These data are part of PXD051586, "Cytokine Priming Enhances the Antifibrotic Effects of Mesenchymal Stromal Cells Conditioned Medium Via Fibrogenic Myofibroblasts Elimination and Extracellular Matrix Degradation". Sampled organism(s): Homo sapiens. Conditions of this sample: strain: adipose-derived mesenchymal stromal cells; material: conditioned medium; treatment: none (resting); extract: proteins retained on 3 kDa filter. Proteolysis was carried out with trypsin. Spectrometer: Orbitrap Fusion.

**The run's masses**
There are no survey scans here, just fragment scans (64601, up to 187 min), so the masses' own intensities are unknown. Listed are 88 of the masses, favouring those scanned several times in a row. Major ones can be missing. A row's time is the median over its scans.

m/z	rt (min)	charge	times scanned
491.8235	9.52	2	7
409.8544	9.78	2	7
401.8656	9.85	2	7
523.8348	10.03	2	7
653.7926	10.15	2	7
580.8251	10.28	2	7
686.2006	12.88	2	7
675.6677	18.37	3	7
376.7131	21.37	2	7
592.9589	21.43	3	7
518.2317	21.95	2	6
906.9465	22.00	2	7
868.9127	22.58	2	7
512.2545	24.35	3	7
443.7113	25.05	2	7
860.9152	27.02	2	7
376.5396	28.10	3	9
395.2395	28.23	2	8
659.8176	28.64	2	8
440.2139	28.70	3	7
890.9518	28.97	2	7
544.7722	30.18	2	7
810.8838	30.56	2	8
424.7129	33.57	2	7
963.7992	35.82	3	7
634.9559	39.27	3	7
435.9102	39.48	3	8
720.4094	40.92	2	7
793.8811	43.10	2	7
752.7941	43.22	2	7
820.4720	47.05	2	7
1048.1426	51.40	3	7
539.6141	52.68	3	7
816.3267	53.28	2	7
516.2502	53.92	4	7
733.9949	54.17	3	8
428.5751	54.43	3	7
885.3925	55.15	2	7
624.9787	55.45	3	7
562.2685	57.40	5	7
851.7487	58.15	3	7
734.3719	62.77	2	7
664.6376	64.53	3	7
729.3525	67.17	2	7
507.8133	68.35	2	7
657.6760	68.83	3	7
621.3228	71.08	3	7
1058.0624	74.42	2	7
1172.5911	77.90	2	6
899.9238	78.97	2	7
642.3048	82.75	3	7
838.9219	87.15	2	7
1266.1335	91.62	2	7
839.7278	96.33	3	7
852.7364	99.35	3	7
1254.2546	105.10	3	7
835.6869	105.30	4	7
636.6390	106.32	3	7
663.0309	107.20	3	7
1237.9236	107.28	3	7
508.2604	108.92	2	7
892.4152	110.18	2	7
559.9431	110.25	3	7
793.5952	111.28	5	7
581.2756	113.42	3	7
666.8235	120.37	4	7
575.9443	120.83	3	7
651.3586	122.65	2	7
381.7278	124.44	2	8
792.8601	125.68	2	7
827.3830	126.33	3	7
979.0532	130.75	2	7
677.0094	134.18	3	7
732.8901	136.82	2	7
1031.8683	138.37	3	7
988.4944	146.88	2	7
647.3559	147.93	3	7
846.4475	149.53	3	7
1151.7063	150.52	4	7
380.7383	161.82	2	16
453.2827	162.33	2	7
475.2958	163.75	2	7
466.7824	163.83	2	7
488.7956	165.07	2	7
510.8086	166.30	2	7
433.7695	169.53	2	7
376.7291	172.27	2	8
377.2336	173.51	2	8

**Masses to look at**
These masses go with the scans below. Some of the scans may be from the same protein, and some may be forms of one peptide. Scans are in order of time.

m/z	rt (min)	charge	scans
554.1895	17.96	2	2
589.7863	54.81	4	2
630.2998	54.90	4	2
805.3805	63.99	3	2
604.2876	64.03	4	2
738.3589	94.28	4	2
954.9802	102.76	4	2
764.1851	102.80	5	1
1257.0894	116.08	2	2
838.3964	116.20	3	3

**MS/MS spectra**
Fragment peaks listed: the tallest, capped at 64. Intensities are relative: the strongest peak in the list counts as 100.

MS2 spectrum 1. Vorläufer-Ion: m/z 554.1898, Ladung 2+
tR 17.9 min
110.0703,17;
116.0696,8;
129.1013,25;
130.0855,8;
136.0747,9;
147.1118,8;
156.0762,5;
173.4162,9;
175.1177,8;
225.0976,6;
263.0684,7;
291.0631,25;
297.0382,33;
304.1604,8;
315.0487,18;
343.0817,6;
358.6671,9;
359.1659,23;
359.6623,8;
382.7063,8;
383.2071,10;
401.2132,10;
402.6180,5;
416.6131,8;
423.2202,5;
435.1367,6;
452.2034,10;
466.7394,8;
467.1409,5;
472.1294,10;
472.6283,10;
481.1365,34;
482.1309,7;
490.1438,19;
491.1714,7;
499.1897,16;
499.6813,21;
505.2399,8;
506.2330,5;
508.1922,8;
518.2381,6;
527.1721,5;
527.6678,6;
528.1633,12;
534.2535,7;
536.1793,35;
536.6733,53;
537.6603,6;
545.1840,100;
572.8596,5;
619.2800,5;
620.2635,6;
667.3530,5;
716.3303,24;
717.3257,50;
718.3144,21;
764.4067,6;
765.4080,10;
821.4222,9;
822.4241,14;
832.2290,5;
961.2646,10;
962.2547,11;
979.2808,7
Sequences that fit: unknown

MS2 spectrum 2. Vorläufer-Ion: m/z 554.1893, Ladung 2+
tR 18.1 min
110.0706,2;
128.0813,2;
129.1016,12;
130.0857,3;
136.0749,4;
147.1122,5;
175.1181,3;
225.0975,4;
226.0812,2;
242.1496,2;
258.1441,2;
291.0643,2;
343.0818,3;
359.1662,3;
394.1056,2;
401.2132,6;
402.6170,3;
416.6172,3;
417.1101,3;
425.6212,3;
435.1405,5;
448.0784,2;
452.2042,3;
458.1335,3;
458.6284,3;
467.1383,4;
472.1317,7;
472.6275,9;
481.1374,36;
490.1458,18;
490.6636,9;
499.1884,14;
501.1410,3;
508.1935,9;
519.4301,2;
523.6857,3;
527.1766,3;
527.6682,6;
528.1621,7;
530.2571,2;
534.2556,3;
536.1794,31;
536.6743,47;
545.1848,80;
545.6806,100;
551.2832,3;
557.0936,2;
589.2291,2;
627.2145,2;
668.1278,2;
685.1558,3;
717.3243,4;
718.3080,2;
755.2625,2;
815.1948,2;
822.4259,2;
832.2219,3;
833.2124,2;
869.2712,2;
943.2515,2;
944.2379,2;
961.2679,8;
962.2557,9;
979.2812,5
Sequences that fit:
#1 QNC[Carboxymethyl]DQFEK + a calcium ion in place of two protons (+37.947 Da) (site open), possible, 55%
From: Albumin (ALB, P02769, Bos taurus), a common contaminant, if the peptide is right
Explained peaks: 147.1122: y1; 551.2832: y4; 557.0936: b4; 685.1558: b5; 832.2219: b6; 961.2679: b7; 129.1016: y1-18; 130.0857: y1-17; 258.1441: y2-18; 534.2556: y4-17; 225.0975: b2-18; 226.0812: b2-17; 668.1278: b5-17; 815.1948: b6-17; 943.2515: b7-18; 944.2379: b7-17; 545.1848: prec-18^2+; 545.6806: prec-17^2+

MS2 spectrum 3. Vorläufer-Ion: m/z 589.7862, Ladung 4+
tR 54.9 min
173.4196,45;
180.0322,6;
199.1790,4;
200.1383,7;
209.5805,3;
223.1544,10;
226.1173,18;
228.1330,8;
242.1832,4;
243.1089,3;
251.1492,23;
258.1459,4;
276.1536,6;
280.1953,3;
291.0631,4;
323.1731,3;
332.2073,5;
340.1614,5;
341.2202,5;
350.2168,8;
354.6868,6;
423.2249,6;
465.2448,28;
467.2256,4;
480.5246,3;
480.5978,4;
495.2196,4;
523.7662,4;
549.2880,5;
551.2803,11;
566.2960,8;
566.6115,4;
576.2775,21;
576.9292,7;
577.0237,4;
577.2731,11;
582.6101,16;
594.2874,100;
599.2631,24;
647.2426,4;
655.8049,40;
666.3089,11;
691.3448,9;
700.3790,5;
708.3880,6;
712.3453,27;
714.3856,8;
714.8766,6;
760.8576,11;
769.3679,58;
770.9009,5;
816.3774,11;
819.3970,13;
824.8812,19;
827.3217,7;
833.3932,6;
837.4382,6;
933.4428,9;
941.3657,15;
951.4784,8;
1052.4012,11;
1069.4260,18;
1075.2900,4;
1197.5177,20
Sequences that fit:
#1 HLVDEPQNLIKQNC[Carboxymethyl]DQFEK, confident, 99%
From: Albumin (ALB, P02769, Bos taurus), a common contaminant
Explained peaks: 276.1536: y2; 423.2249: y3; 551.2803: y4; 666.3089: y5; 827.3217: y6; 941.3657: y7; 1069.4260: y8; 1197.5177: y9; 599.2631: y9^2+; 655.8049: y10^2+; 712.3453: y11^2+; 769.3679: y12^2+; 833.3932: y13^2+; 251.1492: b2; 350.2168: b3; 465.2448: b4; 594.2874: b5; 691.3448: b6; 819.3970: b7; 933.4428: b8; 467.2256: b8^2+; 523.7662: b9^2+; 708.3880: b12^2+; 258.1459: y2-18; 1052.4012: y8-17; 760.8576: y12-17^2+; 824.8812: y13-17^2+; 332.2073: b3-18; 576.2775: b5-18; 223.1544: a2; 566.2960: a5; 200.1383: internal-NL-28; 226.1173: internal-PQ; 228.1330: internal-NL; 243.1089: internal-QN; 340.1614: internal-PQN; 341.2202: internal-NLI

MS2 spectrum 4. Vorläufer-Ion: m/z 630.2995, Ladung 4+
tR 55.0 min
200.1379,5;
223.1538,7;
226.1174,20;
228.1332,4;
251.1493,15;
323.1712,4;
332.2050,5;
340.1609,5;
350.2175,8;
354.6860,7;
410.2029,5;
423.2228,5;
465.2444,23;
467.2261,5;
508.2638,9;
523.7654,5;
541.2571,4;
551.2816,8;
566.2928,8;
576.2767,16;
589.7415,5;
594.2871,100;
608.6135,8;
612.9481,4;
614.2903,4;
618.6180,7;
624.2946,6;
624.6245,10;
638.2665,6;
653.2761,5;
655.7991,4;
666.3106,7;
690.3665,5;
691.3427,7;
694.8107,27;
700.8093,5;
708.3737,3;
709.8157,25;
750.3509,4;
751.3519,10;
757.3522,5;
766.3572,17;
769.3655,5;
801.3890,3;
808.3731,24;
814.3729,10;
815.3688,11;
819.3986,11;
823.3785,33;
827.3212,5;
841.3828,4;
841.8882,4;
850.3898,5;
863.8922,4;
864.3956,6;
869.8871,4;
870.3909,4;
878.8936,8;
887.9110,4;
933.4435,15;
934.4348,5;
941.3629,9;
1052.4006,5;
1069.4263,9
Relative to scan 3, this peptide measures about 162.05 Da heavier. The peaks in common include scan 3's b8^2+, b9^2+, y3, y4, y5, y6, y7 and y8. Moved by the same mass, divided by the ion's charge: scan 3's y12^2+ to 850.3898.
Sequences that fit:
#1 HLVDEPQNLIK[Hex]QNC[Carboxymethyl]DQFEK, probable, 85%
From: Albumin (ALB, P02769, Bos taurus), a common contaminant
Explained peaks: 423.2228: y3; 551.2816: y4; 666.3106: y5; 827.3212: y6; 941.3629: y7; 1069.4263: y8; 850.3898: y12^2+; 251.1493: b2; 350.2175: b3; 465.2444: b4; 594.2871: b5; 691.3427: b6; 819.3986: b7; 410.2029: b7^2+; 933.4435: b8; 467.2261: b8^2+; 523.7654: b9^2+; 1052.4006: y8-17; 841.3828: y12-18^2+; 841.8882: y12-17^2+; 332.2050: b3-18; 576.2767: b5-18; 801.3890: b7-18; 223.1538: a2; 566.2928: a5; 200.1379: internal-NL-28; 226.1174: internal-PQ; 228.1332: internal-NL; 340.1609: internal-PQN

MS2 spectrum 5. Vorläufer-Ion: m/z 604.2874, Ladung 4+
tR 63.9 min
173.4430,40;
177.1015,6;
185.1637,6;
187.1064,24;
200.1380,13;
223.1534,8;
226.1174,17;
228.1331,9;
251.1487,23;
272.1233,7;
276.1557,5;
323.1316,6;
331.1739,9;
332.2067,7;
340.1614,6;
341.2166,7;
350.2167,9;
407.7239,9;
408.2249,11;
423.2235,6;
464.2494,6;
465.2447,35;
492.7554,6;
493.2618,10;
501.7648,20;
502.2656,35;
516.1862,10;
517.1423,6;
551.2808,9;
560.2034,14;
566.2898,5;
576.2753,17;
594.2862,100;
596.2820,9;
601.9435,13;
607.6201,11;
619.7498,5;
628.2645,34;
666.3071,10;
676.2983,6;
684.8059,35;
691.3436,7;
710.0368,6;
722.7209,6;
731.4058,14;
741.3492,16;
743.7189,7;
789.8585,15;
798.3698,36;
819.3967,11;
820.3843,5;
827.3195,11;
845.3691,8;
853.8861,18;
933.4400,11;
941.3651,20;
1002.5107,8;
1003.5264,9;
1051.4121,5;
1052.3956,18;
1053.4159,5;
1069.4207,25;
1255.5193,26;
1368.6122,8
Compared with scan 3, the neutral mass is about 58.00 Da heavier. Recurring here: that scan's b8, y2, y3, y4, y5, y6, y7 and y8. Moved by the same mass, divided by the ion's charge: scan 3's y9 to 1255.5193, y9^2+ to 628.2645, y10^2+ to 684.8059, y11^2+ to 741.3492, y12^2+ to 798.3698.
Sequences that fit:
#1 HLVDEPQNLIK[Carboxymethyl]QNC[Carboxymethyl]DQFEK, likely, 75%
From: Albumin (ALB, P02769, Bos taurus), a common contaminant, if the peptide is right
Explained peaks: 276.1557: y2; 423.2235: y3; 551.2808: y4; 666.3071: y5; 827.3195: y6; 941.3651: y7; 1069.4207: y8; 1255.5193: y9; 628.2645: y9^2+; 1368.6122: y10; 684.8059: y10^2+; 741.3492: y11^2+; 798.3698: y12^2+; 607.6201: y14^3+; 251.1487: b2; 350.2167: b3; 465.2447: b4; 594.2862: b5; 691.3436: b6; 819.3967: b7; 933.4400: b8; 1051.4121: y8-18; 1052.3956: y8-17; 619.7498: y9-17^2+; 676.2983: y10-17^2+; 789.8585: y12-17^2+; 853.8861: y13-17^2+; 332.2067: b3-18; 576.2753: b5-18; 223.1534: a2; 566.2898: a5; 200.1380: internal-NL-28; 226.1174: internal-PQ; 228.1331: internal-NL; 340.1614: internal-PQN; 341.2166: internal-NLI

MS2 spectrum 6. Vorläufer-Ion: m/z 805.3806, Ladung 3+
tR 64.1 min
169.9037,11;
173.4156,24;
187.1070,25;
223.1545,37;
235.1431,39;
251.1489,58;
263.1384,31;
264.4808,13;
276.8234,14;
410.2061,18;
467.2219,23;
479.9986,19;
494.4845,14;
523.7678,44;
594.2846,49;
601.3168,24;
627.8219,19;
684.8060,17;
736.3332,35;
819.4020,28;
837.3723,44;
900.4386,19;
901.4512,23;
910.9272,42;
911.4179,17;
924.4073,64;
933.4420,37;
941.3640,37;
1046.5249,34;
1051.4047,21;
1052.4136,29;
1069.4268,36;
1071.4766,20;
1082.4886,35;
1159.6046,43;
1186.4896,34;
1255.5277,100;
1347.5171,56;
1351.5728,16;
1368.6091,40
Sequences that fit:
#1 HLVDEPQNLIK[Carboxymethyl]QNC[Carboxymethyl]DQFEK, possible, 40%
From: Albumin (ALB, P02769, Bos taurus), a common contaminant, if the peptide is right
Explained peaks: 941.3640: y7; 1069.4268: y8; 1255.5277: y9; 1368.6091: y10; 684.8060: y10^2+; 910.9272: y14^2+; 1082.4886: y17^2+; 251.1489: b2; 594.2846: b5; 819.4020: b7; 410.2061: b7^2+; 933.4420: b8; 467.2219: b8^2+; 1046.5249: b9; 523.7678: b9^2+; 1159.6046: b10; 1051.4047: y8-18; 1052.4136: y8-17; 1351.5728: y10-17; 223.1545: a2

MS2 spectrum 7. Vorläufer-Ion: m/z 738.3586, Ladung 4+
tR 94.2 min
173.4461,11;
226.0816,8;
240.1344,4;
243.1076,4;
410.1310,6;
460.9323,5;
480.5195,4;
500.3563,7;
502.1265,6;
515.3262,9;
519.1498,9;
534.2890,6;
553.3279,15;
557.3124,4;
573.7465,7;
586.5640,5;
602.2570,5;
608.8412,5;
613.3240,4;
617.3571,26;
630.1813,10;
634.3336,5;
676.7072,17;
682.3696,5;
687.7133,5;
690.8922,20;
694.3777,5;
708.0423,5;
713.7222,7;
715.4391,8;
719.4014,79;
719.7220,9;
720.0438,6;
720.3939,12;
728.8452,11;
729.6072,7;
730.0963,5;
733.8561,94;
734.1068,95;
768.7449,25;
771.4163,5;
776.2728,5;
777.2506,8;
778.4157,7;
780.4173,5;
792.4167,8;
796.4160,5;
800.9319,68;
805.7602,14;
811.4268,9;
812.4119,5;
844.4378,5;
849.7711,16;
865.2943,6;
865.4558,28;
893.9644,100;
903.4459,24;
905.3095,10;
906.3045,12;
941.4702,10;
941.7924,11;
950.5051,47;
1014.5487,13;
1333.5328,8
Sequences that fit:
#1 QNC[Carboxymethyl]DQFEKLGEYGFQNALIVRYTR, confident, 99%
From: Albumin (ALB, P02769, Bos taurus), a common contaminant
Explained peaks: 553.3279: y9^2+; 617.3571: y10^2+; 690.8922: y11^2+; 460.9323: y11^3+; 719.4014: y12^2+; 800.9319: y13^2+; 534.2890: y13^3+; 865.4558: y14^2+; 893.9644: y15^2+; 950.5051: y16^2+; 1014.5487: y17^2+; 676.7072: y17^3+; 719.7220: y18^3+; 768.7449: y19^3+; 811.4268: y20^3+; 849.7711: y21^3+; 903.4459: y22^3+; 941.4702: y23^3+; 243.1076: b2; 519.1498: b4; 608.8412: y10-17^2+; 682.3696: y11-17^2+; 792.4167: y13-17^2+; 226.0816: b2-17; 502.1265: b4-17; 630.1813: b5-17; 776.2728: b6-18; 777.2506: b6-17; 905.3095: b7-18; 906.3045: b7-17; 573.7465: b9-18^2+; 602.2570: b10-18^2+; 1333.5328: b11-17; 733.8561: prec-18^4+; 734.1068: prec-17^4+

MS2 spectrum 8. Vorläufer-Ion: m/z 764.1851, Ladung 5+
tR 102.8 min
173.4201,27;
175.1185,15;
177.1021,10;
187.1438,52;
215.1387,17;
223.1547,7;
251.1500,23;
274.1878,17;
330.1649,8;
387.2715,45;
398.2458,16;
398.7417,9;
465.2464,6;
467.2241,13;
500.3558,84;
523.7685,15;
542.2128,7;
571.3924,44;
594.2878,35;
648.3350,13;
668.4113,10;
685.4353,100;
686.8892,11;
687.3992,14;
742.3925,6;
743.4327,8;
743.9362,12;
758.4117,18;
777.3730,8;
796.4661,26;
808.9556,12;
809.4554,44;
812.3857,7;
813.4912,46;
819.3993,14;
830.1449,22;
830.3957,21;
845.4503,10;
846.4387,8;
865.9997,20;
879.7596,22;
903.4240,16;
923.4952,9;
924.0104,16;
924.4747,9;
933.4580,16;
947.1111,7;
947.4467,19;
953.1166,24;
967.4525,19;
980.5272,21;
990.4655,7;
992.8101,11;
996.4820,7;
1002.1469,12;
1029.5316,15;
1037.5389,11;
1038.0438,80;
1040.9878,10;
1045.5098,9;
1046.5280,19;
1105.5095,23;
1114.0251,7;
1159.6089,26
Compared with scan 3, the neutral mass is about 1460.77 Da heavier. Recurring here: scan 3's b2, b4, b5, b7, b8^2+ and b9^2+.
Sequences that fit:
#1 HLVDEPQNLIKQNC[Carboxymethyl]DQFEKLGEYGFQNALIVR, confident, 99%
From: Albumin (ALB, P02769, Bos taurus), a common contaminant
Explained peaks: 175.1185: y1; 274.1878: y2; 387.2715: y3; 500.3558: y4; 571.3924: y5; 685.4353: y6; 813.4912: y7; 924.4747: y23^3+; 251.1500: b2; 465.2464: b4; 594.2878: b5; 819.3993: b7; 467.2241: b8^2+; 1046.5280: b9; 523.7685: b9^2+; 1159.6089: b10; 903.4240: b15^2+; 967.4525: b16^2+; 1040.9878: b17^2+; 1105.5095: b18^2+; 879.7596: b22^3+; 953.1166: b24^3+; 1002.1469: b25^3+; 668.4113: y6-17; 796.4661: y7-17; 398.7417: y7-17^2+; 223.1547: a2

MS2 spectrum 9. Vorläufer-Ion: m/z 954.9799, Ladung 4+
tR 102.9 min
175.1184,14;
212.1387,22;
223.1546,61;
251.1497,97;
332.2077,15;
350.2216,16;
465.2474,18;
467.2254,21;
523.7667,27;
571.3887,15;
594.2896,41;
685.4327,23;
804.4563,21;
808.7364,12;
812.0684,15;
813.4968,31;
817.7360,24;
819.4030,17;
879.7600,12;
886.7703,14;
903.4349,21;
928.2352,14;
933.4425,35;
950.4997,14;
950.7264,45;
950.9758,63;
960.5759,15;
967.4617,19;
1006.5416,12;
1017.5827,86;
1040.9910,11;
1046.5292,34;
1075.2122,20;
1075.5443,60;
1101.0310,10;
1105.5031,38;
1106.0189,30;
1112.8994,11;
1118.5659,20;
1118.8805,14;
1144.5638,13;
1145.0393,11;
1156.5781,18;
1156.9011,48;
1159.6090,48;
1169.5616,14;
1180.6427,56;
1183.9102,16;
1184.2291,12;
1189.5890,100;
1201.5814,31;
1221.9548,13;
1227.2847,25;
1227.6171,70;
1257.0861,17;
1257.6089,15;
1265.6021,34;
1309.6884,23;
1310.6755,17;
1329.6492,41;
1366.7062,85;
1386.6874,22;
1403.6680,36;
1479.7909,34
The same neutral mass as scan 8, at another charge and at about the same time. The peaks in common include scan 8's b16^2+, b17^2+, b18^2+, b22^3+, y1, y5, y6 and y7.
Sequences that fit:
#1 HLVDEPQNLIKQNC[Carboxymethyl]DQFEKLGEYGFQNALIVR, confident, 99%
From: Albumin (ALB, P02769, Bos taurus), a common contaminant
Explained peaks: 175.1184: y1; 571.3887: y5; 685.4327: y6; 813.4968: y7; 960.5759: y8; 1017.5827: y9; 1180.6427: y10; 1309.6884: y11; 1366.7062: y12; 1479.7909: y13; 804.4563: y14^2+; 1006.5416: y17^2+; 1144.5638: y19^2+; 1201.5814: y20^2+; 1265.6021: y21^2+; 1329.6492: y22^2+; 886.7703: y22^3+; 1075.2122: y27^3+; 1156.5781: y29^3+; 1189.5890: y30^3+; 1227.2847: y31^3+; 251.1497: b2; 350.2216: b3; 465.2474: b4; 594.2896: b5; 819.4030: b7; 933.4425: b8; 467.2254: b8^2+; 1046.5292: b9; 523.7667: b9^2+; 1159.6090: b10; 903.4349: b15^2+; 967.4617: b16^2+; 1040.9910: b17^2+; 1105.5031: b18^2+; 1169.5616: b19^2+; 817.7360: b20^3+; 879.7600: b22^3+; 1257.0861: y21-17^2+; 332.2077: b3-18; 223.1546: a2; 950.7264: prec-17^4+; 950.9758: prec-17^4+ 13C; 1075.5443: y27^3+ 13C; 1227.6171: y31^3+ 13C

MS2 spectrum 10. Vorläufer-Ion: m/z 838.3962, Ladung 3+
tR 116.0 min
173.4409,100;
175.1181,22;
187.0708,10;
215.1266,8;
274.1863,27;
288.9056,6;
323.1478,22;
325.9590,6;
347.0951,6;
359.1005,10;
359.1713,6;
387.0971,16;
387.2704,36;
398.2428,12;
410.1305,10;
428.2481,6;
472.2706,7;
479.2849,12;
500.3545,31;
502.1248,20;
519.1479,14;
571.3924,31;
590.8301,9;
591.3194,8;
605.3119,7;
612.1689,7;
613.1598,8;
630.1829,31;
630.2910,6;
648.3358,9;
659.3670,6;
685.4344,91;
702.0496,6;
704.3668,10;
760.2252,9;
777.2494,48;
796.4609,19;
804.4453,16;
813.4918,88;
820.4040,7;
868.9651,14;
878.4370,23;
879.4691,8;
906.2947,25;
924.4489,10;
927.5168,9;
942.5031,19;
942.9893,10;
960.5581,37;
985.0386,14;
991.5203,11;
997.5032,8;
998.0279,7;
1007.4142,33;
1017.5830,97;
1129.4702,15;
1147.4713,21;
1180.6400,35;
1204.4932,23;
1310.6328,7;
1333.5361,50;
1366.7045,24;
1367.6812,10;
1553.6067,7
Relative to scan 8, the neutral mass is about 1303.72 Da lighter. Shared peaks include that scan's y1, y2, y3, y4, y5, y6 and y7.
Sequences that fit:
#1 [Gln->pyro-Glu]-QNC[Carboxymethyl]DQFEKLGEYGFQNALIVR, confident, 99%
From: Albumin (ALB, P02769, Bos taurus), a common contaminant
Explained peaks: 175.1181: y1; 274.1863: y2; 387.2704: y3; 500.3545: y4; 571.3924: y5; 685.4344: y6; 813.4918: y7; 960.5581: y8; 1017.5830: y9; 1180.6400: y10; 590.8301: y10^2+; 1366.7045: y12; 804.4453: y14^2+; 868.9651: y15^2+; 942.5031: y16^2+; 387.0971: b3; 502.1248: b4; 630.1829: b5; 777.2494: b6; 906.2947: b7; 1147.4713: b9; 1204.4932: b10; 1333.5361: b11; 1553.6067: b13; 1007.4142: b17^2+; 796.4609: y7-17; 472.2706: y8-17^2+; 998.0279: y17-17^2+; 612.1689: b5-18; 613.1598: b5-17; 760.2252: b6-17; 1129.4702: b9-18; 359.1005: a3; 187.0708: internal-GE; 428.2481: internal-EKLG; 519.1479: internal-NC[Carboxymethyl]DQ

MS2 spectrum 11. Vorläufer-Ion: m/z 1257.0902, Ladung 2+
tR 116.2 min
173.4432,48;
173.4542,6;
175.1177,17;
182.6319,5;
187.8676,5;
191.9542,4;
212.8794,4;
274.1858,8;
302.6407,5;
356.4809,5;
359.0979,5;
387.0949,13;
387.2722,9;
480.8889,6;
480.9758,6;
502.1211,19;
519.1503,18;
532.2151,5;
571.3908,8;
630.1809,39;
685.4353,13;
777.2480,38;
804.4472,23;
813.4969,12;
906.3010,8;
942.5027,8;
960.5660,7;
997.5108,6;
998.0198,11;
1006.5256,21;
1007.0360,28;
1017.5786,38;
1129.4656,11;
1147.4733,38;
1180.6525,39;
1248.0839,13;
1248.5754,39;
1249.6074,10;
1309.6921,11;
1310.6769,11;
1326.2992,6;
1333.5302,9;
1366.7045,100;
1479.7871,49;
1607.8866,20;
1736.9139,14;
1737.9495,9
Same neutral mass as scan 10, in a different charge state and at about the same time. Recurring here: that scan's y6, y7, y8, y9, y10, y12, y14^2+ and y16^2+.
Sequences that fit:
#1 [Gln->pyro-Glu]-QNC[Carboxymethyl]DQFEKLGEYGFQNALIVR, confident, 99%
From: Albumin (ALB, P02769, Bos taurus), a common contaminant
Explained peaks: 175.1177: y1; 274.1858: y2; 387.2722: y3; 571.3908: y5; 685.4353: y6; 813.4969: y7; 960.5660: y8; 1017.5786: y9; 1180.6525: y10; 1309.6921: y11; 1366.7045: y12; 1479.7871: y13; 1607.8866: y14; 804.4472: y14^2+; 1736.9139: y15; 942.5027: y16^2+; 1006.5256: y17^2+; 387.0949: b3; 502.1211: b4; 630.1809: b5; 777.2480: b6; 906.3010: b7; 1147.4733: b9; 1333.5302: b11; 997.5108: y17-18^2+; 998.0198: y17-17^2+; 1129.4656: b9-18; 359.0979: a3; 1248.0839: prec-18^2+; 1248.5754: prec-17^2+; 519.1503: internal-NC[Carboxymethyl]DQ; 1007.0360: y17^2+ 13C

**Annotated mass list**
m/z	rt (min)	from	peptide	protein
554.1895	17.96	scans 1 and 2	QNC[Carboxymethyl]DQFEK, carrying a calcium ion in place of two protons (+37.947 Da) at an undetermined site (uncertain)	ALB of Bos taurus, a contaminant, if the peptide is right
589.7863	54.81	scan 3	HLVDEPQNLIKQNC[Carboxymethyl]DQFEK	ALB of Bos taurus, a contaminant
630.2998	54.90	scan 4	HLVDEPQNLIK[Hex]QNC[Carboxymethyl]DQFEK	ALB of Bos taurus, a contaminant
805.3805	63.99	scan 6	HLVDEPQNLIK[Carboxymethyl]QNC[Carboxymethyl]DQFEK (only a guess)	ALB of Bos taurus, a contaminant, if the peptide is right
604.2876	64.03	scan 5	HLVDEPQNLIK[Carboxymethyl]QNC[Carboxymethyl]DQFEK (uncertain)	ALB of Bos taurus, a contaminant, if the peptide is right
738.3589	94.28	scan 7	QNC[Carboxymethyl]DQFEKLGEYGFQNALIVRYTR	ALB of Bos taurus, a contaminant
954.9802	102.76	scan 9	HLVDEPQNLIKQNC[Carboxymethyl]DQFEKLGEYGFQNALIVR	ALB of Bos taurus, a contaminant
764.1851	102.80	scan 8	HLVDEPQNLIKQNC[Carboxymethyl]DQFEKLGEYGFQNALIVR	ALB of Bos taurus, a contaminant
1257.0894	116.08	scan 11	[Gln->pyro-Glu]-QNC[Carboxymethyl]DQFEKLGEYGFQNALIVR	ALB of Bos taurus, a contaminant
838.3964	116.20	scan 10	[Gln->pyro-Glu]-QNC[Carboxymethyl]DQFEKLGEYGFQNALIVR	ALB of Bos taurus, a contaminant

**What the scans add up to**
- Scans 3, 4, 7, 8, 9, 10 and 11: 4 peptides of Albumin (ALB, P02769, Bos taurus), a common contaminant. These scans cover residues 402-436 of its 607 residues. Scans 2, 5 and 6 may belong here too.